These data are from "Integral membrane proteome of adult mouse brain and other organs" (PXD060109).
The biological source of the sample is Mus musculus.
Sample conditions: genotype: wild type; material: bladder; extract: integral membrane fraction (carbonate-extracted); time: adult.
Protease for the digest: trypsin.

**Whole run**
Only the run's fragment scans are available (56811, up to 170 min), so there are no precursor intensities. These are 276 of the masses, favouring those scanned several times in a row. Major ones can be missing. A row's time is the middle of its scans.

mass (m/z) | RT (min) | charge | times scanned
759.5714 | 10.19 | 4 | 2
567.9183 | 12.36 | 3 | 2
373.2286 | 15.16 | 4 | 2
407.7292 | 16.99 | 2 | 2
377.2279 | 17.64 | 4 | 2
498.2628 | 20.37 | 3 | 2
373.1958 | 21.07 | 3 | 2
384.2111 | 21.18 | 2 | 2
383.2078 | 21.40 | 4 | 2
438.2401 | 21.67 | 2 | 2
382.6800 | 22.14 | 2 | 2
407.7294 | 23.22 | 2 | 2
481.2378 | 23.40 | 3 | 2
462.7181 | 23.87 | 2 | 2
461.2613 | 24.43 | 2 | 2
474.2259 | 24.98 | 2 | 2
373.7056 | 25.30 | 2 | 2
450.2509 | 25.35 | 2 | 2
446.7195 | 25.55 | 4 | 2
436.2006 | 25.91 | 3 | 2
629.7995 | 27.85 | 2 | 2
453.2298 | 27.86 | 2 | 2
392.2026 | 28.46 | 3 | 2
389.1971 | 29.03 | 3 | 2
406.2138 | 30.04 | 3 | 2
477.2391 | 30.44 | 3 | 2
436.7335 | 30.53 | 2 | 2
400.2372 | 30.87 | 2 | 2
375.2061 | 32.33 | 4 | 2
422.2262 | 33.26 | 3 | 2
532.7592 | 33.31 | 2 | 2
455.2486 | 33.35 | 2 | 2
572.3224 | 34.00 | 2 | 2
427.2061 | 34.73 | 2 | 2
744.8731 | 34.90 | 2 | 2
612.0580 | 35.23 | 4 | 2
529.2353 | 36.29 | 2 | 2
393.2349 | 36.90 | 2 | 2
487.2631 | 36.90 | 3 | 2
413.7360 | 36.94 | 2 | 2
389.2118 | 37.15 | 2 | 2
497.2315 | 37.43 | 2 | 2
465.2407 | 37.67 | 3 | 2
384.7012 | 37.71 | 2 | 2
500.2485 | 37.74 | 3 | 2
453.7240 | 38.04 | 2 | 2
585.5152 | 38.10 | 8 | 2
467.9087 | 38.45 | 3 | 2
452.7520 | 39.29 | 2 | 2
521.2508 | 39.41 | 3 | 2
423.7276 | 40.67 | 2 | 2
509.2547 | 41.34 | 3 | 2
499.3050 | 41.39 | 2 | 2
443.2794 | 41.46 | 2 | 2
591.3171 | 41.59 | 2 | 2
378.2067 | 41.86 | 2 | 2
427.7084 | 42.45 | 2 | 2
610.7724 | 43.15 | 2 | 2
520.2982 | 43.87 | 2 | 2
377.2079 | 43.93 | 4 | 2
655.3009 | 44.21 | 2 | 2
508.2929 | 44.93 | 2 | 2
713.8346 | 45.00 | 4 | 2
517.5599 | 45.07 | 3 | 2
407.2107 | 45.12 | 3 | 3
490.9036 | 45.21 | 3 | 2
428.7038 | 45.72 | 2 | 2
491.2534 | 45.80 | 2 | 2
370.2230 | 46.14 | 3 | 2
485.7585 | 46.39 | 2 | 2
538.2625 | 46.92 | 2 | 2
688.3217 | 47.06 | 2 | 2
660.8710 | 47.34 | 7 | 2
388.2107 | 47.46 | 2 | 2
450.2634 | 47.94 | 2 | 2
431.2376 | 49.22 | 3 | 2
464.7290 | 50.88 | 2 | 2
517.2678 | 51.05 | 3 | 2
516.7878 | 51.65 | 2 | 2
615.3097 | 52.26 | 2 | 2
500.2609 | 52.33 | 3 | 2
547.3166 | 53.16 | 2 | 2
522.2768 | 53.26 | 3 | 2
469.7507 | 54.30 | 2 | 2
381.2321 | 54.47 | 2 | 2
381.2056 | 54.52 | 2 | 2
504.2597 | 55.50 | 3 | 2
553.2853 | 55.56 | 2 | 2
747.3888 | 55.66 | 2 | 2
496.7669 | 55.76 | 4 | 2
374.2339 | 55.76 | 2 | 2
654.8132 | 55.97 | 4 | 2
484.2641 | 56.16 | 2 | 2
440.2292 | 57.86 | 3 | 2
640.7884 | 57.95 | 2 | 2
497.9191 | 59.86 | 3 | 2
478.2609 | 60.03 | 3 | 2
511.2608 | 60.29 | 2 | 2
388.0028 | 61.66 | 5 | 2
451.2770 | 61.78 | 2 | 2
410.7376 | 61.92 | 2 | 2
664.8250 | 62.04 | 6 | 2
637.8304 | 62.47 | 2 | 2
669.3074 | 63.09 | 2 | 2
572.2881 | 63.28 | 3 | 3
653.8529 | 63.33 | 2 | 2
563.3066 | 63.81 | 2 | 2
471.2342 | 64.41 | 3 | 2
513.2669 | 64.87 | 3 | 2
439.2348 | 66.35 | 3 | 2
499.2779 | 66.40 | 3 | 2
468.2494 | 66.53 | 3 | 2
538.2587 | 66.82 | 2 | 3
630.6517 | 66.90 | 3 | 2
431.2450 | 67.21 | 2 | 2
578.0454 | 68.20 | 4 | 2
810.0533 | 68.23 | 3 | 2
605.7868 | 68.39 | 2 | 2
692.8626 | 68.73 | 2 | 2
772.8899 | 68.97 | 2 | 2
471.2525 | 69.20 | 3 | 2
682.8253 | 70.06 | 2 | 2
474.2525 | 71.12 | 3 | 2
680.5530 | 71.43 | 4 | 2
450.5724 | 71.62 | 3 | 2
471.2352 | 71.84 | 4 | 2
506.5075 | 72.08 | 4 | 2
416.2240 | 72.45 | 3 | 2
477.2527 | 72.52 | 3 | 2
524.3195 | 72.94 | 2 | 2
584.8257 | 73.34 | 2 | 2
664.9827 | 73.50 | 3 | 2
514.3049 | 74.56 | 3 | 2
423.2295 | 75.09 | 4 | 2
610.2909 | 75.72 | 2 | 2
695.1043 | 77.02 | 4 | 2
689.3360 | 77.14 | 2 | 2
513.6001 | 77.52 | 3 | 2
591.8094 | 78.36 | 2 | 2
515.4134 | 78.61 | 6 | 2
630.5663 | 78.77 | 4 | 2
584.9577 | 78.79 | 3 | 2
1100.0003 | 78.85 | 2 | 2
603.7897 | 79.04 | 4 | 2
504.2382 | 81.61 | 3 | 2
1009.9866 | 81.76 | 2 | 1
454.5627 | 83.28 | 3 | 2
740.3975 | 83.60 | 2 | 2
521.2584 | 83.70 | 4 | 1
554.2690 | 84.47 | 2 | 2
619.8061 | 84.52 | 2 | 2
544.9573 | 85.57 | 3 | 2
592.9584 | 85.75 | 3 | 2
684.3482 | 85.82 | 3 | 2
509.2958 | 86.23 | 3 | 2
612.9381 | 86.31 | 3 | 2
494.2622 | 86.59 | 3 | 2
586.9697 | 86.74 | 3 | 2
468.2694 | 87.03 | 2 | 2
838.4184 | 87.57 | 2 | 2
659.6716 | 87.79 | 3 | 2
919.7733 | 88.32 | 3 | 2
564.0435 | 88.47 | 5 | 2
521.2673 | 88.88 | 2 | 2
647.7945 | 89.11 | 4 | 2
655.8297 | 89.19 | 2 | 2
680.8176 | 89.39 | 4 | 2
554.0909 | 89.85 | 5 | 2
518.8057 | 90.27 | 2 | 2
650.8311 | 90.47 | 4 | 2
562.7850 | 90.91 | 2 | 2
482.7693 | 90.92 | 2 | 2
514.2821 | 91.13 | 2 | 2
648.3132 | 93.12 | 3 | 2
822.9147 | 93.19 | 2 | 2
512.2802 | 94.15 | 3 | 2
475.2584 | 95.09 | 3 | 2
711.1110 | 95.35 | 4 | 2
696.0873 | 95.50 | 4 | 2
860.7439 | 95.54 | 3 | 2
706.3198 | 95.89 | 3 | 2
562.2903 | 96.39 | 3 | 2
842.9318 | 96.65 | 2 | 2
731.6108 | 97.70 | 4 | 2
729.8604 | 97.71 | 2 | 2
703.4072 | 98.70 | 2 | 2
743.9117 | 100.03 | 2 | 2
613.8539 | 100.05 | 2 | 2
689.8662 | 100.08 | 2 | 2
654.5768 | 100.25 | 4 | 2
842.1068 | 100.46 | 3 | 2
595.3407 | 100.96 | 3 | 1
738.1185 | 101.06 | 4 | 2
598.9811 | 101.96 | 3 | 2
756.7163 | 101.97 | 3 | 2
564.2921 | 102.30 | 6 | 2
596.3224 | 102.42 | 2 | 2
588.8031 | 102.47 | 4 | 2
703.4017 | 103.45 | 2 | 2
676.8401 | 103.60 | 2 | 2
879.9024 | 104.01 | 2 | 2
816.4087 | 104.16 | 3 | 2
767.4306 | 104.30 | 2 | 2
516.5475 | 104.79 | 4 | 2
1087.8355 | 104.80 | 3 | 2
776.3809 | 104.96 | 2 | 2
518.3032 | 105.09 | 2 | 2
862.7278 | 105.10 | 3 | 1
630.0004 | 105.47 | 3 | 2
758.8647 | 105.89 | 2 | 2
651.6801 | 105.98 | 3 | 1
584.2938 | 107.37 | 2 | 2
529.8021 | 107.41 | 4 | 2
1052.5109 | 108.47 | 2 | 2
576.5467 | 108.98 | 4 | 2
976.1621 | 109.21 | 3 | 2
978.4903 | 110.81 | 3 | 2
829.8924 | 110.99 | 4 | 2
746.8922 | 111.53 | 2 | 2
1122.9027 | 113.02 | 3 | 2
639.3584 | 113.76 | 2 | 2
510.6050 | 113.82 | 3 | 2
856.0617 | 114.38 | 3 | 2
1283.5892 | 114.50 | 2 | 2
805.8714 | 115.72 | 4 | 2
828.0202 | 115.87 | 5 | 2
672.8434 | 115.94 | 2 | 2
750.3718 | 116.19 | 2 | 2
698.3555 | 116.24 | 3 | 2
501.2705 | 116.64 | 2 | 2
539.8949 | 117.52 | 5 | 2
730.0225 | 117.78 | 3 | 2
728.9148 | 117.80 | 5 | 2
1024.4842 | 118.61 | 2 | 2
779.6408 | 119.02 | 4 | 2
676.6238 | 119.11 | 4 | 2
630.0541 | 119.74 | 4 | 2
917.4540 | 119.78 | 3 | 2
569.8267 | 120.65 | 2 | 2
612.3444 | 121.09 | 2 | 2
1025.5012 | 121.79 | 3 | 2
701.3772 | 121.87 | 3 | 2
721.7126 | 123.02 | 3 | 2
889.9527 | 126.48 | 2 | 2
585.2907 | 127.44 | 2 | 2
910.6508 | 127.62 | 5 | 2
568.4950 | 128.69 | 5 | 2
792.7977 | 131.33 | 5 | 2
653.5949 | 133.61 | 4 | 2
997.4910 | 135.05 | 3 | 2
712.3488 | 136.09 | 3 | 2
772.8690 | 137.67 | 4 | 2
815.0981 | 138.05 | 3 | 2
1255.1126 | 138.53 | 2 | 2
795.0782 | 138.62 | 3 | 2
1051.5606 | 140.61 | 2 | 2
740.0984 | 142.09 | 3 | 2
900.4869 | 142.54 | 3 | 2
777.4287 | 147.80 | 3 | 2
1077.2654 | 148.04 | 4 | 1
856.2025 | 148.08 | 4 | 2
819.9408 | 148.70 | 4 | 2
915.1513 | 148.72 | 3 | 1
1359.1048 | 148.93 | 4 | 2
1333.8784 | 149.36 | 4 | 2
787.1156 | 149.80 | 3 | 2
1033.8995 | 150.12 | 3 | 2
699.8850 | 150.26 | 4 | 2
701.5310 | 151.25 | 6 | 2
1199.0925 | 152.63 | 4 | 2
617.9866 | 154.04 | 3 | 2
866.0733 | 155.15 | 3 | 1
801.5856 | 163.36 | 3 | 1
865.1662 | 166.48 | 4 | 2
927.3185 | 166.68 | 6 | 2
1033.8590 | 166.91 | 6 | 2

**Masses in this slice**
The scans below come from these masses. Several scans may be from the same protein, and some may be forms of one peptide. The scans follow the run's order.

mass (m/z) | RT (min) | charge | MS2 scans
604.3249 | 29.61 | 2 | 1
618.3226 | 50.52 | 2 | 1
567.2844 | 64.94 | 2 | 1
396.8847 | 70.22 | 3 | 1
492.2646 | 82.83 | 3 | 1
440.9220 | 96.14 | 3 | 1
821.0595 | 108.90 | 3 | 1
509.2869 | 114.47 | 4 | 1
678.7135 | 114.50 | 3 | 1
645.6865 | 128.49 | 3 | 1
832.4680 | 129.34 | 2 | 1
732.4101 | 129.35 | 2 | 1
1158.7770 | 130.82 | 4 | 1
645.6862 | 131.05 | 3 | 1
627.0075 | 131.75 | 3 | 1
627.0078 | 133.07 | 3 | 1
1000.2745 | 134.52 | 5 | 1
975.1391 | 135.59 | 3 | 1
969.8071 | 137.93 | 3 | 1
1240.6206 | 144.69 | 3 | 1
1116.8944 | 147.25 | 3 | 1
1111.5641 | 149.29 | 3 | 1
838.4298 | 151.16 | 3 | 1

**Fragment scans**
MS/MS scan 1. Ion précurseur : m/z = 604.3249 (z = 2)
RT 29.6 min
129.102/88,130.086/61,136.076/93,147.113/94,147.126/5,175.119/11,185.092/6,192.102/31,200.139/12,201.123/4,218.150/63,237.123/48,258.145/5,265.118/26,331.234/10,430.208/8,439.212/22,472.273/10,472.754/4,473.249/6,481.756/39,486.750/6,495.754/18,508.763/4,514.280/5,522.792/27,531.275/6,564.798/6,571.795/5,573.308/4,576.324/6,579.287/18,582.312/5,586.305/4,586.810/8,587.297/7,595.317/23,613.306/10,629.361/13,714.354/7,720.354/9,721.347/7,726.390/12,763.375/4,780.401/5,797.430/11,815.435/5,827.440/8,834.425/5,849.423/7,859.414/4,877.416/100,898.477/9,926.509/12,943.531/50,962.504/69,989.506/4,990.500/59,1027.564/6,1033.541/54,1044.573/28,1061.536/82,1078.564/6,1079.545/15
Fragment assignments:
- 877.416: b8
- 147.113: y1
- 136.076: imm(Y)
- 129.102: y1-H2O
- 1061.536: b10
- 962.504: a9
- 218.150: y2
- 130.086: y1-NH3
- 990.500: b9
- 1033.541: a10
- 943.531: y9
- 237.123: a2
- 1044.573: y10
- 522.792: y10++
- 265.118: b2
- 595.317: precursor-H2O++
- 439.212: b8++
- 495.754: b9++
- 579.287: b5
- 629.361: y6
- 926.509: y9-NH3
- 200.139: y2-H2O
- 331.234: y3
- 472.273: y9++
- 430.208: b8-H2O++
- 849.423: a8
- 486.750: b9-H2O++
- 185.092: int(PS)
- 531.275: b10++
- 514.280: y10-NH3++
- 258.145: y5-NH3++
- 201.123: y2-NH3
- 763.375: b7
Peptide matches:
#1 YTGTRPSNLAK, probability 99%
Source protein: UDP-glucuronosyltransferase 1A6 (Ugt1a6, Q64435) (or a close relative)

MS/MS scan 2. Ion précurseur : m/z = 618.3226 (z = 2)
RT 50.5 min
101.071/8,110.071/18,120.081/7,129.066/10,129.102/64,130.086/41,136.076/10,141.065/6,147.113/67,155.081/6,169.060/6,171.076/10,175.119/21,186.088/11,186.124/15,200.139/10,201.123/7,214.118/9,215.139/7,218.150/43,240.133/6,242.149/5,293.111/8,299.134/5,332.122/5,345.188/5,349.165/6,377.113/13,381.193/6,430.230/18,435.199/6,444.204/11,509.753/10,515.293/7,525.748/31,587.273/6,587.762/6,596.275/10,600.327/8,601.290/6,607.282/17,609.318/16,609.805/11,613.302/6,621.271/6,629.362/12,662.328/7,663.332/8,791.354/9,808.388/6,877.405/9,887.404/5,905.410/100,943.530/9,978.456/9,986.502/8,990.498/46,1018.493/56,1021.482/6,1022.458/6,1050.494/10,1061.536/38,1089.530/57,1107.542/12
Against scan 1, the neutral mass is about 28.00 Da heavier. Recurring here: scan 1's y1, y2, y6 and y9. Moved by the same mass, divided by the ion's charge: scan 1's b2 to 293.111, b5 to 607.282, b8 to 905.410, b9 to 1018.493, b9++ to 509.753.
Fragment assignments:
- 905.410: b8
- 147.113: y1
- 129.102: y1-H2O
- 1089.530: b10
- 1018.493: b9
- 990.498: a9
- 218.150: y2
- 130.086: y1-NH3
- 1061.536: a10
- 607.282: b5
- 609.318: precursor-H2O++
- 629.362: y6
- 444.204: b8-H2O++
- 609.805: precursor-NH3++
- 136.076: imm(Y)
- 509.753: b9++
- 200.139: y2-H2O
- 943.530: y9
- 293.111: b2
- 201.123: y2-NH3
- 887.404: b8-H2O
- 332.122: b3-H2O
- 299.134: int(PSN)
Peptide matches:
#1 (fo)-YTGTRPSNLAK, probability 85%
#2 YT(fo)GTRPSNLAK, probability 5%
The fragments leave the site open.
Source protein: UDP-glucuronosyltransferase 1A6 (Ugt1a6, Q64435) (or a close relative)

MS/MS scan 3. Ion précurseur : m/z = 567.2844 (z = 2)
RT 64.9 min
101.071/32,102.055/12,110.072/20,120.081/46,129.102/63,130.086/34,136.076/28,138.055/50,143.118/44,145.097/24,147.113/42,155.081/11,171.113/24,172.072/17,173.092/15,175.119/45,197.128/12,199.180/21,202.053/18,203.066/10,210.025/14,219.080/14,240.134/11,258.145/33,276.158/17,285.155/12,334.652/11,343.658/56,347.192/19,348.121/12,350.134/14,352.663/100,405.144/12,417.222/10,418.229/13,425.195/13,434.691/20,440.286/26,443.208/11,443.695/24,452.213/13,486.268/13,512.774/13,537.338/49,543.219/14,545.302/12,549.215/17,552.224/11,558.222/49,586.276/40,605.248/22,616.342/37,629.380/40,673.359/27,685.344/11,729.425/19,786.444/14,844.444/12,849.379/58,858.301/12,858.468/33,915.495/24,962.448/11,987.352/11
Fragment assignments:
- 175.119: y1
- 616.342: y6
- 915.495: y8
- 729.425: y7
- 219.080: b2
- 102.055: imm(E)
- 545.302: y5
- 405.144: b3
- 155.081: b2-CH4SO
Peptide matches:
#1 AM(ox)E(cam)IAEALGR, probability 35%
#2 anything else, probability 65%
Source protein: UDP-glucuronosyltransferase 1A6 (Ugt1a6, Q64435) (or a close relative), if the peptide is right

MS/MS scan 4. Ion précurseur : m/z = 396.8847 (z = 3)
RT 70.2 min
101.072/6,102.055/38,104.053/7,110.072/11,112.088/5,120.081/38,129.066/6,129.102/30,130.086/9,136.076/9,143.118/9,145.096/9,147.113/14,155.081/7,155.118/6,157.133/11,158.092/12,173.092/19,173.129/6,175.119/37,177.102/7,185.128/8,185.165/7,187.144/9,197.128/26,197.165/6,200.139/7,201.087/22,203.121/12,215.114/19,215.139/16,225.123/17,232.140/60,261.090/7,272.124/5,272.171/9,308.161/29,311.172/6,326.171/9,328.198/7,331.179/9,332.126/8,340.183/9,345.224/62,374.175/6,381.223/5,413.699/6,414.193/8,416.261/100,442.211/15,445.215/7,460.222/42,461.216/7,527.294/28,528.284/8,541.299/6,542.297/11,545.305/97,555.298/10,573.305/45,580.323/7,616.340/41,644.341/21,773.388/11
Fragment assignments:
- 416.261: y4
- 545.305: y5
- 345.224: y3
- 232.140: y2
- 573.305: b5
- 460.222: b4
- 616.340: y6
- 102.055: imm(E)
- 175.119: y1
- 527.294: y5-H2O
- 201.087: int(AE)
- 644.341: b6
- 173.092: int(AE-CO)
- 215.114: y2-NH3
- 442.211: b4-H2O
- 158.092: y1-NH3
- 157.133: int(IA-CO)
- 773.388: b7
- 555.298: b5-H2O
- 331.179: b3
- 332.126: int(AME)
- 185.128: int(IA)
- 328.198: y3-NH3
- 104.053: imm(M)
- 200.139: b2
- 261.090: int(ME)
- 374.175: int(MEI)
- 272.124: int(AEA)
- 112.088: imm(R-NH3)
Peptide matches:
#1 KAMEIAEALGR, probability 99%
Source protein: UDP-glucuronosyltransferase 1A6 (Ugt1a6, Q64435) (or a close relative)

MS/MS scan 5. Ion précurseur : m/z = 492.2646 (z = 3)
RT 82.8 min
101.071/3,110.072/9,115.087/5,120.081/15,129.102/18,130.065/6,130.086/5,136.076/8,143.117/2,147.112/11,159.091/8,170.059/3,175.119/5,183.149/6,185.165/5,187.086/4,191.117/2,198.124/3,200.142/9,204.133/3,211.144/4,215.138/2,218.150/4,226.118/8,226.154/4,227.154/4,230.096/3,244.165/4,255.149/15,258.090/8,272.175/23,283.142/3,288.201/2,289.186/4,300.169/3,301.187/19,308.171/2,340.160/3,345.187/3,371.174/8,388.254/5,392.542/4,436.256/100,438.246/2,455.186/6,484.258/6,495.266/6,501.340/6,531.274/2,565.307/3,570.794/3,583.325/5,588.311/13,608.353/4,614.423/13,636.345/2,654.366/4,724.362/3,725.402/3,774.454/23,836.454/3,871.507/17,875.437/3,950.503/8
Fragment assignments:
- 272.175: a2
- 129.102: y1-H2O
- 588.311: y10++
- 147.112: y1
- 110.072: imm(H)
- 950.503: y8
- 159.091: imm(W)
- 495.266: y4
- 455.186: int(PQND)
- 130.086: y1-NH3
- 608.353: y5
- 244.165: y2
- 226.154: y2-H2O
- 392.542: y10+++
- 300.169: b2
- 101.071: imm(Q)
- 836.454: y7
- 340.160: int(PQN)
- 531.274: y9-NH3++
- 636.345: y11-NH3++
- 438.246: y3
Peptide matches:
#1 WLPQNDLLGH(cam)PK, probability 65%
#2 WIPQNDLLGH(cam)PK, probability 5%
#3 anything else, probability 30%
Mass alone cannot separate the I and L versions.
Source protein: UDP-glucuronosyltransferase 1A6 (Ugt1a6, Q64435) (or a close relative), if the peptide is right

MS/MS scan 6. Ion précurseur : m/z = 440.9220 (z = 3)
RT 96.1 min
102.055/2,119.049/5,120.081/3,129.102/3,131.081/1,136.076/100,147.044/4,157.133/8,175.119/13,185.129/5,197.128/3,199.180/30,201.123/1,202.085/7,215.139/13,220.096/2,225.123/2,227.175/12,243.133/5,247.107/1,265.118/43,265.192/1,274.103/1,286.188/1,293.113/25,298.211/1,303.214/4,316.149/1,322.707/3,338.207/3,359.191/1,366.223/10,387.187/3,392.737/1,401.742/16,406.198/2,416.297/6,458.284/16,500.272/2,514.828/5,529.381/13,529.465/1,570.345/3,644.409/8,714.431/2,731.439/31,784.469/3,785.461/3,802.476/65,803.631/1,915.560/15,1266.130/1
Fragment assignments:
- 136.076: imm(Y)
- 802.476: y7
- 265.118: a2
- 731.439: y6
- 199.180: int(II-CO)
- 293.113: b2
- 401.742: y7++
- 458.284: y8++
- 915.560: y8
- 215.139: int(EI-CO)
- 529.381: y4
- 175.119: y1
- 227.175: int(II)
- 366.223: y6++
- 157.133: int(IA-CO)
- 644.409: y5
- 416.297: y3
- 185.129: int(IA)
- 243.133: int(EI)
- 514.828: y9++
- 303.214: y2
- 784.469: y7-H2O
- 570.345: y10-H2O++
- 322.707: y5++
- 387.187: int(IASD)
- 225.123: int(EI-H2O)
- 102.055: imm(E)
- 406.198: b3
- 392.737: y7-H2O++
- 265.192: y4++
- 274.103: int(ASD)
- 298.211: int(IIA)
- 286.188: y2-NH3
- 316.149: int(SDL)
Peptide matches:
#1 YEIIASDLLKR, probability 99%
Source protein: UDP-glucuronosyltransferase 1A6 (Ugt1a6, Q64435)

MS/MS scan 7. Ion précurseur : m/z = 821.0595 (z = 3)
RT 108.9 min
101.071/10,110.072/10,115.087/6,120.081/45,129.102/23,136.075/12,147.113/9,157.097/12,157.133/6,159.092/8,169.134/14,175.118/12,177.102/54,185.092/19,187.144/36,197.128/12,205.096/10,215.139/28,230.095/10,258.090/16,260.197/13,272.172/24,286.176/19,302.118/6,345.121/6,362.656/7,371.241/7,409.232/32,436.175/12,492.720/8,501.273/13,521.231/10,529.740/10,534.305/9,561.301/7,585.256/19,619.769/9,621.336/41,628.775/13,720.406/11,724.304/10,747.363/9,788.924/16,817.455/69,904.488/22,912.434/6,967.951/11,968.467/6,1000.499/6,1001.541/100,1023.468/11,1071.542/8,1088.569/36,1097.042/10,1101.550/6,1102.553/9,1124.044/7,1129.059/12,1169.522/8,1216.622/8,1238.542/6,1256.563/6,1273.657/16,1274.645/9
Fragment assignments:
- 1001.541: y9
- 817.455: y7
- 177.102: a2
- 120.081: imm(F)
- 621.336: y5
- 1088.569: y10
- 409.232: y7++
- 272.172: y2
- 904.488: y8
- 185.092: int(SP)
- 1273.657: y12
- 258.090: int(PC(cam))
- 169.134: int(PV-CO)
- 501.273: y9++
- 157.097: int(SP-CO)
- 197.128: int(PV)
- 175.118: y1
- 136.075: imm(Y)
- 720.406: y6
- 101.071: imm(Q)
- 230.095: int(PC(cam)-CO)
- 205.096: b2
- 724.304: int(PC(cam)SLEH)
- 110.072: imm(H)
- 534.305: y4
- 1071.542: y10-NH3
- 1216.622: y11
- 371.241: y3
- 1000.499: y18++
- 345.121: int(PC(cam)S)
Peptide matches:
#1 GFPC(cam)SLEHM(ox)LGQSPSPVSYVPR, probability 99%
Source protein: UDP-glucuronosyltransferase 1A6 (Ugt1a6, Q64435)

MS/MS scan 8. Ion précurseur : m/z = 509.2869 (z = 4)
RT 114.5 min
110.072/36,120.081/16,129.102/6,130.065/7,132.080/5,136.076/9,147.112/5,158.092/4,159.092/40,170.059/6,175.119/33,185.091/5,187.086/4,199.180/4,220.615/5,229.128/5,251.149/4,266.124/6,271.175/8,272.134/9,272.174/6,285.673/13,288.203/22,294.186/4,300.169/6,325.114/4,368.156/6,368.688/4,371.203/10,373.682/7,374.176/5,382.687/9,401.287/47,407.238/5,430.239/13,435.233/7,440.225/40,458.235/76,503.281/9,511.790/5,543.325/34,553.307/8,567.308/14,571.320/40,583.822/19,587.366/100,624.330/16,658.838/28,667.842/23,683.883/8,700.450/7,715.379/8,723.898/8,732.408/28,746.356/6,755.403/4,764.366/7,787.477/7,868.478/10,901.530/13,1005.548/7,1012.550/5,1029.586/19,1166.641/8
Fragment assignments:
- 587.366: y4
- 458.235: b4
- 401.287: y3
- 159.092: imm(W)
- 571.320: b5
- 440.225: b4-H2O
- 110.072: imm(H)
- 543.325: a5
- 175.119: y1
- 732.408: y12++
- 658.838: b12-H2O++
- 667.842: b12++
- 288.203: y2
- 583.822: y9++
- 1029.586: y8
- 624.330: b11++
- 567.308: b10++
- 901.530: y7
- 285.673: y4-NH3++
- 430.239: a4
- 371.203: b3
- 503.281: b9++
- 272.134: b2
- 271.175: y2-NH3
- 1166.641: y9
- 683.883: y11++
- 723.898: y12-NH3++
- 553.307: b5-H2O
- 715.379: b13-H2O++
- 1005.548: b9
- 700.450: y5
- 435.233: int(PSLH)
- 787.477: y6
- 300.169: int(LW)
- 272.174: int(LW-CO)
- 266.124: int(HQ)
- 1012.550: y8-NH3
- 185.091: int(PS)
- 220.615: b4-H2O++
- 294.186: y4++
- 158.092: y1-NH3
- 251.149: int(LH)
- 755.403: b7
Peptide matches:
#1 RDVSLPSLHQNSLWLLR, probability 99%
Source protein: UDP-glucuronosyltransferase 1A6 (Ugt1a6, Q64435)

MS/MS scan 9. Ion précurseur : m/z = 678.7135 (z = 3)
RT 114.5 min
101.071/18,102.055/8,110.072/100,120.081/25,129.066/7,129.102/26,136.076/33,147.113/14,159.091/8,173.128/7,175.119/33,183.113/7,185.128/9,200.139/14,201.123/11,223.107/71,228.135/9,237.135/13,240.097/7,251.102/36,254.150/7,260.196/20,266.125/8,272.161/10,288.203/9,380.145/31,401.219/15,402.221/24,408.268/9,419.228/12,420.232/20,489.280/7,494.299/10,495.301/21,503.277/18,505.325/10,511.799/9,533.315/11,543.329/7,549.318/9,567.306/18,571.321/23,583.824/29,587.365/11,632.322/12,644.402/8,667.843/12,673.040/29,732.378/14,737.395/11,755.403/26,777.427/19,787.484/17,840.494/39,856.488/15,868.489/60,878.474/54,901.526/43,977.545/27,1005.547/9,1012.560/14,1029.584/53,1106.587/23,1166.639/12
The same neutral mass as scan 8, in a different charge state and at about the same time. Shared peaks include scan 8's y1, y2, y4, y6, y7, y8, y9 and y9++.
Fragment assignments:
- 110.072: imm(H)
- 868.489: b8
- 1029.584: y8
- 901.526: y7
- 840.494: a8
- 175.119: y1
- 673.040: precursor-NH3+++
- 583.824: y9++
- 755.403: b7
- 571.321: b5
- 101.071: imm(Q)
- 503.277: b9++
- 567.306: b10++
- 787.484: y6
- 1012.560: y8-NH3
- 1166.639: y9
- 667.843: b12++
- 201.123: int(SL)
- 737.395: b7-H2O
- 587.365: y4
- 1005.547: b9
- 288.203: y2
- 159.091: imm(W)
- 266.125: int(HQ)
- 173.128: int(SL-CO)
- 183.113: int(SL-H2O)
Peptide matches:
#1 RDVSLPSLHQNSLWLLR, probability 99%
Source protein: UDP-glucuronosyltransferase 1A6 (Ugt1a6, Q64435)
Apparently also in the isolation window: SYEVTVENFLR [z=2] - b2 251.102, b3 380.145, y4 549.318, y6 777.427, y7 878.474, y8 977.545, y9 1106.587

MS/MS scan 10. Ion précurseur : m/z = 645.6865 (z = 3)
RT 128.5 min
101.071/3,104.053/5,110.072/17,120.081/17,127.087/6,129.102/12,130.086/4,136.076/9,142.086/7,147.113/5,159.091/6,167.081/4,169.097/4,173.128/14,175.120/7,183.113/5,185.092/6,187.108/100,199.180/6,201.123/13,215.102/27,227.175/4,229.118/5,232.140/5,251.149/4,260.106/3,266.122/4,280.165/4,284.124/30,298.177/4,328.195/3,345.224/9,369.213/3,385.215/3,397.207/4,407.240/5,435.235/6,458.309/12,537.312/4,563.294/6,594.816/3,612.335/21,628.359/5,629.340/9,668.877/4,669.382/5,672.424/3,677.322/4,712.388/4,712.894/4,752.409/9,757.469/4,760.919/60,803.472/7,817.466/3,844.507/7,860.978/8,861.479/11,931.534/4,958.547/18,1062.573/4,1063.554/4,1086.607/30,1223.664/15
Fragment assignments: no assignments
Peptide matches: unassigned

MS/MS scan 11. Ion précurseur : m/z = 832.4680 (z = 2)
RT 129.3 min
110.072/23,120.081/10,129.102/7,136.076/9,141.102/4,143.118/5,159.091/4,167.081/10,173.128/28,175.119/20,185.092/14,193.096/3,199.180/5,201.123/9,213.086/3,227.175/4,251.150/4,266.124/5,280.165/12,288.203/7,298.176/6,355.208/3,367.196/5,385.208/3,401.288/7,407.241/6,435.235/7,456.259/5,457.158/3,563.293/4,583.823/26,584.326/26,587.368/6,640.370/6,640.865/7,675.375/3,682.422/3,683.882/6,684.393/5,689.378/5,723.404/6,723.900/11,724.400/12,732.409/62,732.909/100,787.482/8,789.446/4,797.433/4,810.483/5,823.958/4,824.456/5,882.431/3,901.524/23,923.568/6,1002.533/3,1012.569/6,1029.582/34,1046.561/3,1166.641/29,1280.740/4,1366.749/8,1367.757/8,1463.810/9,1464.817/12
Relative to scan 8, this peptide measures about 370.20 Da lighter. Shared peaks include that scan's y4, y6, y7, y8, y9, y9++, y11++ and y12++. Moved by the same mass: that scan's b5 to 201.123 (b2 here), b7 to 385.208 (b4 here).
Fragment assignments:
- 732.909: y12++ isotope
- 732.409: y12++
- 1029.582: y8
- 1166.641: y9
- 173.128: a2
- 584.326: y9++ isotope
- 583.823: y9++
- 110.072: imm(H)
- 901.524: y7
- 175.119: y1
- 185.092: int(PS)
- 1464.817: y12 isotope
- 724.400: y12-NH3++ isotope
- 280.165: b3-H2O
- 723.900: y12-NH3++
- 167.081: int(PS-H2O)
- 1463.810: y12
- 201.123: b2
- 1367.757: y11 isotope
- 787.482: y6
- 1366.749: y11
- 288.203: y2
- 401.288: y3
- 435.235: int(PSLH)
- 683.882: y11++
- 298.176: b3
- 587.368: y4
- 640.370: y10++
- 723.404: y12-H2O++
- 199.180: int(LL-CO)
- 824.456: precursor-NH3++ isotope
- 367.196: b4-H2O
- 266.124: int(HQ)
- 563.293: int(PSLHQ)
- 823.958: precursor-NH3++
- 159.091: imm(W)
- 251.150: int(LH)
- 227.175: int(LL)
- 385.208: b4
- 675.375: y11-NH3++
Peptide matches:
#1 SLPSLHQNSLWLLR, probability 99%
Source protein: UDP-glucuronosyltransferase 1A6 (Ugt1a6, Q64435)

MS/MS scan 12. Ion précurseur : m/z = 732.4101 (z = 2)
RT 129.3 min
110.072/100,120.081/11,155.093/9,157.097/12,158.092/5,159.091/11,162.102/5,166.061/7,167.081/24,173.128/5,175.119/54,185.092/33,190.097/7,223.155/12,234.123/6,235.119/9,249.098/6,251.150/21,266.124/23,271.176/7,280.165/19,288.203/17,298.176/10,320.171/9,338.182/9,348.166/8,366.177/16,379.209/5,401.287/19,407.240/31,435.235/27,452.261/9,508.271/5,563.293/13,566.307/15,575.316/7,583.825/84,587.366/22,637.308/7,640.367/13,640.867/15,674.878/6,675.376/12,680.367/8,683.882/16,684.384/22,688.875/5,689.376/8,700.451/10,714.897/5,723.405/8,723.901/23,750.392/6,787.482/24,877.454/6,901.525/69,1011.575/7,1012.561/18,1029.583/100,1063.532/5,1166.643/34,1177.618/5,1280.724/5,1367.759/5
Relative to scan 11, the neutral mass is about 200.12 Da lighter. The peaks in common include scan 11's y4, y6, y7, y8, y9, y9++, y10++ and y11++. Shifted by that mass: that scan's b4 to 185.092 (b2 here).
Fragment assignments:
- 110.072: imm(H)
- 1029.583: y8
- 583.825: y9++
- 901.525: y7
- 175.119: y1
- 1166.643: y9
- 185.092: b2
- 407.240: a4
- 435.235: b4
- 167.081: b2-H2O
- 787.482: y6
- 266.124: int(HQ)
- 723.901: precursor-NH3++
- 684.384: y11++ isotope
- 587.366: y4
- 251.150: int(LH)
- 401.287: y3
- 280.165: b3-H2O
- 1012.561: y8-NH3
- 288.203: y2
- 683.882: y11++
- 640.867: y10++ isotope
- 640.367: y10++
- 563.293: b5
- 157.097: a2
- 675.376: y11-NH3++
- 223.155: int(LH-CO)
- 159.091: imm(W)
- 298.176: b3
- 700.451: y5
- 320.171: int(SLH-H2O)
- 338.182: int(SLH)
- 723.405: precursor-H2O++
- 575.316: y9-NH3++
- 271.176: y2-NH3
- 1011.575: y8-H2O
- 674.878: y11-H2O++
- 877.454: b8
- 379.209: int(LHQ)
- 158.092: y1-NH3
- 1063.532: b9
Peptide matches:
#1 PSLHQNSLWLLR, probability 99%
Source protein: UDP-glucuronosyltransferase 1A6 (Ugt1a6, Q64435)

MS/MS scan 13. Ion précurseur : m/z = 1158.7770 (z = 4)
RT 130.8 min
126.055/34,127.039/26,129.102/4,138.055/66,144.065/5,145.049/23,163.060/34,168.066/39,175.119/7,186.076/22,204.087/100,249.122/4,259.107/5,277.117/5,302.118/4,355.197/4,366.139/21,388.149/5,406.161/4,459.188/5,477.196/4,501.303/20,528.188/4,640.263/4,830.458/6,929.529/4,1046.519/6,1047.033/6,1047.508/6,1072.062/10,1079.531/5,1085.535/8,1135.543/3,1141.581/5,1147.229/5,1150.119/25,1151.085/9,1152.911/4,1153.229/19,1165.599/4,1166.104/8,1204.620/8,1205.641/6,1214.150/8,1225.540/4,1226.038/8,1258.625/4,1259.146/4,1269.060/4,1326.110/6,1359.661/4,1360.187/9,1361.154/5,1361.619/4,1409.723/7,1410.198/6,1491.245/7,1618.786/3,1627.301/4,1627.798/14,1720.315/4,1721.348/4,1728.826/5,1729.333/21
Fragment assignments:
- 204.087: ox HexNAc
- 138.055: ox HexNAc fragment
- 168.066: ox HexNAc-2H2O
- 186.076: ox HexNAc-H2O
- 366.139: ox HexHexNAc
- 501.303: y4
- 1204.620: y11
- 1166.104: y22++ isotope
- 830.458: y7
- 144.065: ox HexNAc fragment
- 259.107: b2-H2O
- 459.188: b4-H2O
- 388.149: b3-H2O
- 1728.826: Y1++
- 277.117: b2
- 129.102: y1-H2O
- 929.529: y8
- 249.122: a2
- 477.196: b4
- 1165.599: y22++
- 640.263: b5
- 1152.911: Y1+++
- 355.197: int(PEK)
- 528.188: ox Hex2HexNAc
- 406.161: b3
- 1627.301: Y0++
Peptide matches:
#1 EFEAYVN(HexNAc2Hex6)ASGEHGIVVFSLGSMVSEIPEKK, probability 90%
Source protein: UDP-glucuronosyltransferase 1A6 (Ugt1a6, Q64435) (or a close relative)

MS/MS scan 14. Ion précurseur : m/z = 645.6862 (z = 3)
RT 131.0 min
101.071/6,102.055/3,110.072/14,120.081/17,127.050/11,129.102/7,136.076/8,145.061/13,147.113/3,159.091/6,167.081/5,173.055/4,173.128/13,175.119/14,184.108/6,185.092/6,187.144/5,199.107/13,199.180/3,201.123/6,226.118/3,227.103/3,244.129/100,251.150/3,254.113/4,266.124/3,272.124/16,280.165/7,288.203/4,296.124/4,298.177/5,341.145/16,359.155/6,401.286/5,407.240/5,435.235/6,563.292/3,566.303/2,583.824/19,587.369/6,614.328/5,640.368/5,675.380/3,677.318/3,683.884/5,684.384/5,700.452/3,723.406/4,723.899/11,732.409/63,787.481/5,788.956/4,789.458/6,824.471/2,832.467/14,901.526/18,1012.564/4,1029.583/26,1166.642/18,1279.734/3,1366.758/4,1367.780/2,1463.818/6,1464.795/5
Fragment assignments:
- 244.129: a2
- 732.409: y12++
- 1029.583: y8
- 583.824: y9++
- 901.526: y7
- 1166.642: y9
- 341.145: b3-H2O
- 272.124: b2
- 110.072: imm(H)
- 175.119: y1
- 832.467: y14++
- 173.128: int(SL-CO)
- 145.061: a1
- 723.899: y12-NH3++
- 280.165: int(SLP-H2O)
- 359.155: b3
- 101.071: imm(Q)
- 159.091: imm(W)
- 587.369: y4
- 789.458: y13++ isotope
- 435.235: int(PSLH)
- 185.092: int(PS)
- 201.123: int(SL)
- 1463.818: y12
- 401.286: y3
- 684.384: y11++ isotope
- 167.081: int(PS-H2O)
- 640.368: y10++
- 787.481: y6
- 683.884: y11++
- 298.177: int(SLP)
- 723.406: y12-H2O++
- 1366.758: y11
- 788.956: y13++
- 254.113: b2-H2O
- 288.203: y2
- 1012.564: y8-NH3
- 700.452: y5
- 251.150: int(LH)
- 563.292: int(PSLHQ)
- 266.124: int(HQ)
- 1279.734: y10
Peptide matches:
#1 D(cam)VSLPSLHQNSLWLLR, probability 45%
#2 (cam)-DVSLPSLHQNSLWLLR, probability 40%
The fragments leave the site open.
Source protein: UDP-glucuronosyltransferase 1A6 (Ugt1a6, Q64435)

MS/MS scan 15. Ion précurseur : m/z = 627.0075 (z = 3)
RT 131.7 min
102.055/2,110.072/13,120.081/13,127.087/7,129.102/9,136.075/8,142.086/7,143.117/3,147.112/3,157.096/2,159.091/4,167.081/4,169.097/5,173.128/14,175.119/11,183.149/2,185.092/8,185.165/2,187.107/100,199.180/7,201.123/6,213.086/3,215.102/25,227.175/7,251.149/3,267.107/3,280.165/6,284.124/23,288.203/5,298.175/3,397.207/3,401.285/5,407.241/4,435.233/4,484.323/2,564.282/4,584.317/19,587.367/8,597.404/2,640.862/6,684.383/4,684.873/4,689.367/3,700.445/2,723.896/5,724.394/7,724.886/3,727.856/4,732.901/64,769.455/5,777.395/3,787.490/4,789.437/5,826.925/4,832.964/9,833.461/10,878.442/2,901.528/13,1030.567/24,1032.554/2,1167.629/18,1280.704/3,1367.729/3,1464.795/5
Relative to scan 8, this peptide measures about 155.12 Da lighter. The peaks in common include scan 8's y1, y2, y3, y4, y5, y6 and y7.
Fragment assignments:
- 187.107: a2
- 732.901: y12++
- 215.102: b2
- 1030.567: y8
- 284.124: b3-H2O
- 584.317: y9++
- 1167.629: y9
- 173.128: int(SL-CO)
- 110.072: imm(H)
- 901.528: y7
- 175.119: y1
- 833.461: y14++ isotope
- 832.964: y14++
- 185.092: int(PS)
- 587.367: y4
- 199.180: int(LL-CO)
- 227.175: int(LL)
- 724.394: y12-NH3++
- 280.165: int(SLP-H2O)
- 201.123: int(SL)
- 640.862: y10++
- 401.285: y3
- 789.437: y13++
- 288.203: y2
- 1464.795: y12
- 723.896: y12-H2O++
- 167.081: int(PS-H2O)
- 684.383: y11++
- 159.091: imm(W)
- 787.490: y6
- 435.233: int(PSLH)
- 298.175: int(SLP)
- 267.107: int(HQ(deam))
- 1367.729: y11
- 397.207: b4-H2O
- 1280.704: y10
- 251.149: int(LH)
- 700.445: y5
- 157.096: int(PS-CO)
Peptide matches:
#1 DVSLPSLHQ(deam)NSLWLLR, probability 95%
Source protein: UDP-glucuronosyltransferase 1A6 (Ugt1a6, Q64435)

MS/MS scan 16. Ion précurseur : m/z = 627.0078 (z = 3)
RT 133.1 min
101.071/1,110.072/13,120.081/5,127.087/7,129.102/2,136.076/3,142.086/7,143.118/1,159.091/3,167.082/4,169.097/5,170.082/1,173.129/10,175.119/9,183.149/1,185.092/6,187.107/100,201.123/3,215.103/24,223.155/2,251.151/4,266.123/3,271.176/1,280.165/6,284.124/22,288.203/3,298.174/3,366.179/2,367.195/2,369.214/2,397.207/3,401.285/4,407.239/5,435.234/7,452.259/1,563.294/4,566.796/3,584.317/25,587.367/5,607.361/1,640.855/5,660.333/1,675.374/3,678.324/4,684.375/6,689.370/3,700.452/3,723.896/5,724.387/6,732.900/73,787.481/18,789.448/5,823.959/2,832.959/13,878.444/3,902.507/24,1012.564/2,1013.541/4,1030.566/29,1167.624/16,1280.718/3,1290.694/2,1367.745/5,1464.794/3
The same precursor as scan 15. A modification may sit on another residue here, which would move the fragments between the two sites. Shared peaks include scan 15's y10, y10++, y11, y11++, y12, y12++, y13++ and y14++.
Fragment assignments:
- 187.107: a2
- 732.900: y12++
- 1030.566: y8
- 584.317: y9++
- 902.507: y7
- 215.103: b2
- 284.124: b3-H2O
- 787.481: y6
- 1167.624: y9
- 832.959: y14++
- 110.072: imm(H)
- 173.129: int(SL-CO)
- 175.119: y1
- 435.234: int(PSLH)
- 280.165: int(SLP-H2O)
- 185.092: int(PS)
- 684.375: y11++
- 724.387: y12-NH3++
- 640.855: y10++
- 587.367: y4
- 723.896: y12-H2O++
- 1367.745: y11
- 789.448: y13++
- 401.285: y3
- 167.082: int(PS-H2O)
- 563.294: int(PSLHQ)
- 678.324: int(PSLHQN(deam))
- 1013.541: y8-NH3
- 251.151: int(LH)
- 298.174: int(SLP)
- 159.091: imm(W)
- 1464.794: y12
- 288.203: y2
- 201.123: int(SL)
- 397.207: b4-H2O
- 266.123: int(HQ)
- 700.452: y5
- 1280.718: y10
- 675.374: y11-H2O++
- 1012.564: y8-H2O
- 223.155: int(LH-CO)
- 823.959: y14-H2O++
- 271.176: y2-NH3
- 101.071: imm(Q)
Peptide matches:
#1 DVSLPSLHQN(deam)SLWLLR, probability 99%
Source protein: UDP-glucuronosyltransferase 1A6 (Ugt1a6, Q64435)

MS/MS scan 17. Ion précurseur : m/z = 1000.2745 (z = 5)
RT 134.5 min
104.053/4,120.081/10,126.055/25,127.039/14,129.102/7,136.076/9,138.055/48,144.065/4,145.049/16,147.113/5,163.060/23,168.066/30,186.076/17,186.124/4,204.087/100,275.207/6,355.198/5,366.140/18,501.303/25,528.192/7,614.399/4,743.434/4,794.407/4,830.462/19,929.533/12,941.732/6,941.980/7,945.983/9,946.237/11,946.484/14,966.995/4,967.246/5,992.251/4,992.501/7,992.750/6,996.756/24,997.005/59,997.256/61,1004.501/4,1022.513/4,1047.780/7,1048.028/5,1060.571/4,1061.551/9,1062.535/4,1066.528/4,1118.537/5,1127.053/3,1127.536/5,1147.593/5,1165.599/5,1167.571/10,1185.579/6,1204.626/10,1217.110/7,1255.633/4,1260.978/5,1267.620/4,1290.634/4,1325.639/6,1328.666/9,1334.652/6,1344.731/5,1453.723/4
Fragment assignments:
- 204.087: ox HexNAc
- 997.256: Y1++++ 2nd isotope
- 997.005: Y1++++ isotope
- 138.055: ox HexNAc fragment
- 168.066: ox HexNAc-2H2O
- 501.303: y4
- 996.756: Y1++++
- 830.462: y7
- 366.140: ox HexHexNAc
- 186.076: ox HexNAc-H2O
- 946.484: Y0++++ 2nd isotope
- 929.533: y8
- 946.237: Y0++++ isotope
- 1167.571: b10
- 1204.626: y11
- 120.081: imm(F)
- 1328.666: Y1+++
- 945.983: Y0++++
- 136.076: imm(Y)
- 129.102: y1-H2O
- 528.192: ox Hex2HexNAc
- 275.207: y2
- 1165.599: y22++
- 1260.978: Y0+++
- 355.198: int(PEK)
- 1147.593: y10
- 147.113: y1
- 144.065: ox HexNAc fragment
- 1060.571: y9
- 743.434: y6
- 104.053: imm(M)
- 1004.501: b9
- 186.124: b2
Peptide matches:
#1 GKLTQEFEAYVN(HexNAc2Hex5)ASGEHGIVVFSLGSMVSEIPEKK, probability 90%
Source protein: UDP-glucuronosyltransferase 1A6 (Ugt1a6, Q64435)

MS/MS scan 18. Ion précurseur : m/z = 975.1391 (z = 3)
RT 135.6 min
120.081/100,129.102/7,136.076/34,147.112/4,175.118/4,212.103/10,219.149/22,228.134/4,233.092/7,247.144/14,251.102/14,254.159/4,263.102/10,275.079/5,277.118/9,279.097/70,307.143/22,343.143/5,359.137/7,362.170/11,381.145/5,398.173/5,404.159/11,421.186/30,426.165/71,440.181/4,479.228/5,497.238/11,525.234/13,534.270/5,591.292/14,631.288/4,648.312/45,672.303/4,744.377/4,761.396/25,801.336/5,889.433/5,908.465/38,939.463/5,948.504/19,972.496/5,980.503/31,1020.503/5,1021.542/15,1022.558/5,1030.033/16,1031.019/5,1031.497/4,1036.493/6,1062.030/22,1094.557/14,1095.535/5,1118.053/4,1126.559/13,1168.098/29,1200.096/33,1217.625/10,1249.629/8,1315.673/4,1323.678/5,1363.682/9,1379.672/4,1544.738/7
Fragment assignments:
- 120.081: imm(F)
- 426.165: b3
- 279.097: b2
- 648.312: y6
- 908.465: y8
- 136.076: imm(Y)
- 1200.096: y20++
- 980.503: y17++
- 421.186: y3
- 761.396: y7
- 1062.030: y18++
- 219.149: int(FV-CO)
- 307.143: y2
- 948.504: y17-CH4SO++
- 1030.033: y18-CH4SO++
- 1021.542: y9
- 251.102: a2
- 247.144: int(FV)
- 591.292: y5
- 1094.557: y19-CH4SO++
- 1126.559: y19++
- 525.234: b4
- 404.159: y3-NH3
- 497.238: a4
- 362.170: int(DFV)
- 1217.625: y21-CH4SO++
- 263.102: int(DF)
- 212.103: int(PN)
- 277.118: int(FE)
- 1249.629: y21++
- 129.102: y1-H2O
- 1544.738: b12
- 359.137: int(PNM(ox))
- 398.173: a3
- 801.336: b6
- 534.270: y4
- 275.079: int(NC(cam))
- 343.143: int(MPN)
- 147.112: y1
- 1118.053: y19-NH3++
- 254.159: int(PR)
- 1379.672: y12
- 440.181: int(FEY)
- 672.303: b5
- 744.377: y7-NH3
- 228.134: int(IN)
- 631.288: y6-NH3
- 1315.673: y12-CH4SO
Peptide matches:
#1 YDFVFEYPRPVMPNM(ox)IFLGGINC(cam)K, probability 35%
#2 YDFVFEYPRPVM(ox)PNMIFLGGINC(cam)K, probability 30%
#3 YDFVFEYPRPVM(ox)PNMIFIGGINC(cam)K, probability 30%
Source protein: UDP-glucuronosyltransferase 1A6 (Ugt1a6, Q64435)

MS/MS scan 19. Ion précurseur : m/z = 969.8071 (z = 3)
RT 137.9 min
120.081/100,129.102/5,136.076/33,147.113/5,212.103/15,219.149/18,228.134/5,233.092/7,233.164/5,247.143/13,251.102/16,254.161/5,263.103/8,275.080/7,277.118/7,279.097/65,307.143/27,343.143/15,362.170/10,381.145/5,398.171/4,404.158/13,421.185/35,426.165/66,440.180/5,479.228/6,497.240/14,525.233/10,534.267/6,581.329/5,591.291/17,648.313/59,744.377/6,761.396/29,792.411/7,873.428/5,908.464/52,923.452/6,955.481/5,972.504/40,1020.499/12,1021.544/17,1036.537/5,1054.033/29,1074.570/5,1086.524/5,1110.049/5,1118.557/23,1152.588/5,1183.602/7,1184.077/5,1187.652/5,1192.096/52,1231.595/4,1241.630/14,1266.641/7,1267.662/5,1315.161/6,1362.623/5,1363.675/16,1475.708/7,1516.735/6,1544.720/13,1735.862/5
Fragment assignments:
- 120.081: imm(F)
- 426.165: b3
- 279.097: b2
- 648.313: y6
- 1192.096: y20++
- 908.464: y8
- 972.504: y17++
- 421.185: y3
- 136.076: imm(Y)
- 761.396: y7
- 1054.033: y18++
- 307.143: y2
- 1118.557: y19++
- 219.149: int(FV-CO)
- 1021.544: y9
- 591.291: y5
- 1363.675: y12
- 251.102: a2
- 343.143: int(MPN)
- 212.103: int(PN)
- 497.240: a4
- 1241.630: y21++
- 1544.720: b12
- 247.143: int(FV)
- 404.158: y3-NH3
- 525.233: b4
- 362.170: int(DFV)
- 263.103: int(DF)
- 1266.641: y11
- 277.118: int(FE)
- 275.080: int(NC(cam))
- 1315.161: y22++
- 1516.735: a12
- 534.267: y4
- 744.377: y7-NH3
- 129.102: y1-H2O
- 1152.588: y10
- 147.113: y1
- 228.134: int(IN)
- 1110.049: y19-NH3++
- 254.161: int(PR)
- 440.180: int(FEY)
- 398.171: a3
Peptide matches:
#1 YDFVFEYPRPVMPNMIFLGGINC(cam)K, probability 50%
#2 YDFVFEYPRPVMPNMIFIGGINC(cam)K, probability 50%
Mass alone cannot separate the I and L versions.
Source protein: UDP-glucuronosyltransferase 1A6 (Ugt1a6, Q64435)

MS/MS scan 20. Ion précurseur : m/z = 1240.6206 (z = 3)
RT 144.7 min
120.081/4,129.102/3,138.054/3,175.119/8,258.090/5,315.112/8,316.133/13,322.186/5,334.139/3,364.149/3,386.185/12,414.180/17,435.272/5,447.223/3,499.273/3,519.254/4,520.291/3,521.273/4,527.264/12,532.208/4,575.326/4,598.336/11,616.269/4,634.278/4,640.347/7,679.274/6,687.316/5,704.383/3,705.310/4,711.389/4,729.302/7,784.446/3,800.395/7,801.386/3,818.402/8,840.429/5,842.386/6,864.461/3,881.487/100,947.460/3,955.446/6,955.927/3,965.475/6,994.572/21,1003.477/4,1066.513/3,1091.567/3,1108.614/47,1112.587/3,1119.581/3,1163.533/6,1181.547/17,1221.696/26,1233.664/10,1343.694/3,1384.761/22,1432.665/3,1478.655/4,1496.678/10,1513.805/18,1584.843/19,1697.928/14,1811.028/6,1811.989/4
Fragment assignments:
- 881.487: y7
- 1108.614: y9
- 1221.696: y10
- 1384.761: y11
- 994.572: y8
- 1584.843: y13
- 1513.805: y12
- 414.180: int(PC(cam)GV)
- 1181.547: b10
- 1697.928: y14
- 316.133: int(PAM(ox))
- 527.264: int(PC(cam)GVI)
- 598.336: y4
- 1496.678: b13
- 818.402: b7
- 315.112: int(PC(cam)G)
- 175.119: y1
- 640.347: int(PC(cam)GVIL)
- 800.395: b7-H2O
- 1163.533: b10-H2O
- 1811.028: y15
- 965.475: b8
- 258.090: int(PC(cam))
- 435.272: y3
- 322.186: y2
- 687.316: b6-H2O
- 705.310: b6
- 1478.655: b13-H2O
- 120.081: imm(F)
- 634.278: b5
- 616.269: b5-H2O
- 519.254: b4
- 334.139: int(FDA)
- 801.386: b7-NH3
- 1432.665: b13-CH4SO
- 784.446: y6
- 947.460: b8-H2O
- 1066.513: b9
- 1112.587: y19++
- 364.149: int(FTD)
- 447.223: int(FDAL)
- 864.461: y7-NH3
Peptide matches:
#1 ENKFDALFTDPAM(ox)PC(cam)GVILAEYLNLPSVYLFR, probability 99%
Source protein: UDP-glucuronosyltransferase 1A6 (Ugt1a6, Q64435)

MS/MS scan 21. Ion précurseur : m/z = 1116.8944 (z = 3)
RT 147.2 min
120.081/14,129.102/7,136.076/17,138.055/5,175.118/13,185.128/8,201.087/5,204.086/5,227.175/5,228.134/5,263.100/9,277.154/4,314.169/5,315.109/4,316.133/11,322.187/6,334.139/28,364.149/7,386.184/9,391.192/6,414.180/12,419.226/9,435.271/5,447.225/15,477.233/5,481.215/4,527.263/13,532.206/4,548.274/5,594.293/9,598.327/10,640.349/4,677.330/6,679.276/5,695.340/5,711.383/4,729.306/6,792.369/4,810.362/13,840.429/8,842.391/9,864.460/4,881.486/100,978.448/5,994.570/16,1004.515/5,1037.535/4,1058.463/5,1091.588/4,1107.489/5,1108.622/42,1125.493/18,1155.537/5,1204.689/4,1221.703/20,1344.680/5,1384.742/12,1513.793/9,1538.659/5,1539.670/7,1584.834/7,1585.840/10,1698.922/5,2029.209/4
Relative to scan 20, the neutral mass is about 371.18 Da lighter. Recurring here: that scan's y4, y7, y8, y9, y10, y11, y12 and y13. Shifted by that mass: that scan's b5 to 263.100 (b2 here), b6 to 334.139 (b3 here), b7 to 447.225 (b4 here), b8 to 594.293 (b5 here), b9 to 695.340 (b6 here).
Fragment assignments:
- 881.486: y7
- 1108.622: y9
- 334.139: b3
- 1221.703: y10
- 1125.493: b10
- 136.076: imm(Y)
- 994.570: y8
- 447.225: b4
- 120.081: imm(F)
- 527.263: int(PC(cam)GVI)
- 810.362: b7
- 175.118: y1
- 1384.742: y11
- 414.180: int(PC(cam)GV)
- 316.133: b3-H2O
- 598.327: y4
- 1585.840: y13 isotope
- 1513.793: y12
- 263.100: b2
- 419.226: a4
- 594.293: b5
- 185.128: int(AL)
- 1584.834: y13
- 364.149: int(FTD)
- 1539.670: b14 isotope
- 677.330: b6-H2O
- 322.187: y2
- 477.233: int(LFTD)
- 228.134: int(LN)
- 314.169: int(LAE)
- 695.340: b6
- 978.448: b9
- 435.271: y3
- 1538.659: b14
- 227.175: int(IL)
- 201.087: int(AE)
- 1107.489: b10-H2O
- 315.109: int(PC(cam)G)
- 864.460: y7-NH3
- 640.349: int(PC(cam)GVIL)
- 277.154: int(YL)
- 1204.689: y10-NH3
- 792.369: b7-H2O
- 1091.588: y9-NH3
Peptide matches:
#1 FDALFTDPAM(ox)PC(cam)GVILAEYLNLPSVYLFR, probability 99%
Source protein: UDP-glucuronosyltransferase 1A6 (Ugt1a6, Q64435)

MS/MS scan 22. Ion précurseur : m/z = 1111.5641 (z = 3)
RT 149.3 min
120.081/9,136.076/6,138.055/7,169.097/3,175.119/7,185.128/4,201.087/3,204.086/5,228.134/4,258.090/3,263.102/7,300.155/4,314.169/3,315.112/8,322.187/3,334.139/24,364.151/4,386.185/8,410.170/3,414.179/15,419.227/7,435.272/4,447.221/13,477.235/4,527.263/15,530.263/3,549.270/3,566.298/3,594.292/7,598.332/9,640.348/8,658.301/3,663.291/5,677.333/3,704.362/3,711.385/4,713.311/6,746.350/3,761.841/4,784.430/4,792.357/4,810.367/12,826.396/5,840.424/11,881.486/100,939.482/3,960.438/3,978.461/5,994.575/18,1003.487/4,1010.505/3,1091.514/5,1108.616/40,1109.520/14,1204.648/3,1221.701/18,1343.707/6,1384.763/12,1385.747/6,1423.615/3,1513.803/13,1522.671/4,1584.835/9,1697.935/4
Compared with scan 21, this peptide measures about 15.99 Da lighter. The peaks in common include that scan's y4, y7, y8, y9, y10, y11, y12 and y13. Shifted by that mass: that scan's b14 to 1522.671.
Fragment assignments:
- 881.486: y7
- 1108.616: y9
- 334.139: b3
- 1221.701: y10
- 994.575: y8
- 527.263: int(PC(cam)GVI)
- 414.179: int(PC(cam)GV)
- 447.221: b4
- 1513.803: y12
- 810.367: b7
- 1384.763: y11
- 1584.835: y13
- 598.332: y4
- 120.081: imm(F)
- 640.348: int(PC(cam)GVIL)
- 315.112: int(PC(cam)G)
- 594.292: b5
- 175.119: y1
- 419.227: a4
- 263.102: b2
- 136.076: imm(Y)
- 978.461: b9
- 1522.671: b14
- 185.128: int(AL)
- 435.272: y3
- 300.155: int(DAL)
- 784.430: y6
- 477.235: int(LFTD)
- 1697.935: y14
- 364.151: int(FTD)
- 228.134: int(LN)
- 792.357: b7-H2O
- 322.187: y2
- 258.090: int(PC(cam))
- 201.087: int(AE)
- 169.097: int(PA)
- 677.333: b6-H2O
- 1423.615: b13
- 566.298: a5
- 960.438: b9-H2O
- 314.169: int(LAE)
Peptide matches:
#1 FDALFTDPAMPC(cam)GVILAEYLNLPSVYLFR, probability 99%
Source protein: UDP-glucuronosyltransferase 1A6 (Ugt1a6, Q64435)

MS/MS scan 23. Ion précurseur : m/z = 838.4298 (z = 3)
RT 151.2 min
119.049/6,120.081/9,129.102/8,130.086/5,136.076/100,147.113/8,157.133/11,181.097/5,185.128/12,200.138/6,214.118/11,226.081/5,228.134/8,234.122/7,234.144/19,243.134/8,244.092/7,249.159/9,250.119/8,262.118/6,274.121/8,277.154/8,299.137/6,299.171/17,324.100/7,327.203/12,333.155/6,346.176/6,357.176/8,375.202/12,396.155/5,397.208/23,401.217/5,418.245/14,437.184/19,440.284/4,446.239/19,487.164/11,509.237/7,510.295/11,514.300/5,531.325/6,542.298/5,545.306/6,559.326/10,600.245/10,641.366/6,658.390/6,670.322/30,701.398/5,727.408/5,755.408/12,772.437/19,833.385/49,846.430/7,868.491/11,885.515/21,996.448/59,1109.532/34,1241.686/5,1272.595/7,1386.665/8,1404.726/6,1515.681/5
Fragment assignments:
- 136.076: imm(Y)
- 996.448: y7
- 833.385: y6
- 1109.532: y8
- 670.322: y5
- 397.208: y3
- 885.515: b8
- 234.144: y2
- 446.239: b4
- 772.437: b7
- 437.184: int(YC(cam)L)
- 299.171: b3
- 418.245: a4
- 185.128: b2
- 755.408: b7-NH3
- 375.202: int(NFI)
- 327.203: int(IVN)
- 510.295: y4
- 868.491: b8-NH3
- 157.133: a2
- 487.164: int(YYC(cam))
- 214.118: int(VN)
- 559.326: b5
- 600.245: int(LYYC(cam))
- 249.159: int(YL-CO)
- 120.081: imm(F)
- 129.102: y1-H2O
- 243.134: int(LE)
- 357.176: int(LEN)
- 147.113: y1
- 277.154: int(YL)
- 228.134: int(NI)
- 274.121: int(C(cam)L)
- 324.100: int(YC(cam))
- 1272.595: y9
- 244.092: int(EN)
- 234.122: int(NF-CO)
- 262.118: int(NF)
- 333.155: int(ANF)
- 641.366: b6-NH3
- 200.138: int(NI-CO)
- 658.390: b6
- 531.325: a5
- 1515.681: y11
- 1241.686: b11
- 542.298: b5-NH3
- 130.086: y1-NH3
- 226.081: int(EN-H2O)
- 440.284: int(IVNI)
Peptide matches:
#1 LANFIVNILENYLYYC(cam)LYSK, probability 99%
Source protein: UDP-glucuronosyltransferase 1A6 (Ugt1a6, Q64435)

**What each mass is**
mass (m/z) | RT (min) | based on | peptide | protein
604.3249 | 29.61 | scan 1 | YTGTRPSNLAK | Ugt1a6 (or a close relative)
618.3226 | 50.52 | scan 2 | (fo)-YTGTRPSNLAK (site uncertain) | Ugt1a6 (or a close relative)
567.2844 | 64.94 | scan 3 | AM(ox)E(cam)IAEALGR (only a guess) | Ugt1a6 (or a close relative), if the peptide is right
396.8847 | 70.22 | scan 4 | KAMEIAEALGR | Ugt1a6 (or a close relative)
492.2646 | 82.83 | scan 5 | WLPQNDLLGH(cam)PK (uncertain) | Ugt1a6 (or a close relative), if the peptide is right
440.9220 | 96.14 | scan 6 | YEIIASDLLKR | Ugt1a6
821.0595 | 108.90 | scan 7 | GFPC(cam)SLEHM(ox)LGQSPSPVSYVPR | Ugt1a6
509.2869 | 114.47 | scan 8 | RDVSLPSLHQNSLWLLR | Ugt1a6
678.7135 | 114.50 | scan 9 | RDVSLPSLHQNSLWLLR | Ugt1a6
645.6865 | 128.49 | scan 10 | unassigned | -
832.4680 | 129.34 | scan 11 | SLPSLHQNSLWLLR | Ugt1a6
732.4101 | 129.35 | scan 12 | PSLHQNSLWLLR | Ugt1a6
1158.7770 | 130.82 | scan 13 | EFEAYVN(HexNAc2Hex6)ASGEHGIVVFSLGSMVSEIPEKK | Ugt1a6 (or a close relative)
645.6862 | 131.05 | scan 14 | D(cam)VSLPSLHQNSLWLLR (site uncertain) | Ugt1a6
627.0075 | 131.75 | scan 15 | DVSLPSLHQ(deam)NSLWLLR | Ugt1a6
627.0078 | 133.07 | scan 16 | DVSLPSLHQN(deam)SLWLLR | Ugt1a6
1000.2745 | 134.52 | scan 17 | GKLTQEFEAYVN(HexNAc2Hex5)ASGEHGIVVFSLGSMVSEIPEKK | Ugt1a6
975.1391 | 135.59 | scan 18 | YDFVFEYPRPVMPNM(ox)IFLGGINC(cam)K (site uncertain) | Ugt1a6
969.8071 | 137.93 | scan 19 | YDFVFEYPRPVMPNMIFLGGINC(cam)K (I or L uncertain) | Ugt1a6
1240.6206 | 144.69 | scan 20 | ENKFDALFTDPAM(ox)PC(cam)GVILAEYLNLPSVYLFR | Ugt1a6
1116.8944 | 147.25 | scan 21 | FDALFTDPAM(ox)PC(cam)GVILAEYLNLPSVYLFR | Ugt1a6
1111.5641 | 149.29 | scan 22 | FDALFTDPAMPC(cam)GVILAEYLNLPSVYLFR | Ugt1a6
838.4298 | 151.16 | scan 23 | LANFIVNILENYLYYC(cam)LYSK | Ugt1a6

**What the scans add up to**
- Scans 1, 2, 4, 6, 7, 8, 9, 11, 12, 13, 14, 15, 16, 17, 18, 19, 20, 21, 22 and 23: 14 peptides of UDP-glucuronosyltransferase 1A6 (Ugt1a6, Q64435). These scans cover residues 141-194, 209-279, 282-326 and 335-345 of its 531 residues. 3 of the peptides could also come from a close relative. Scans 3 and 5 may belong here too.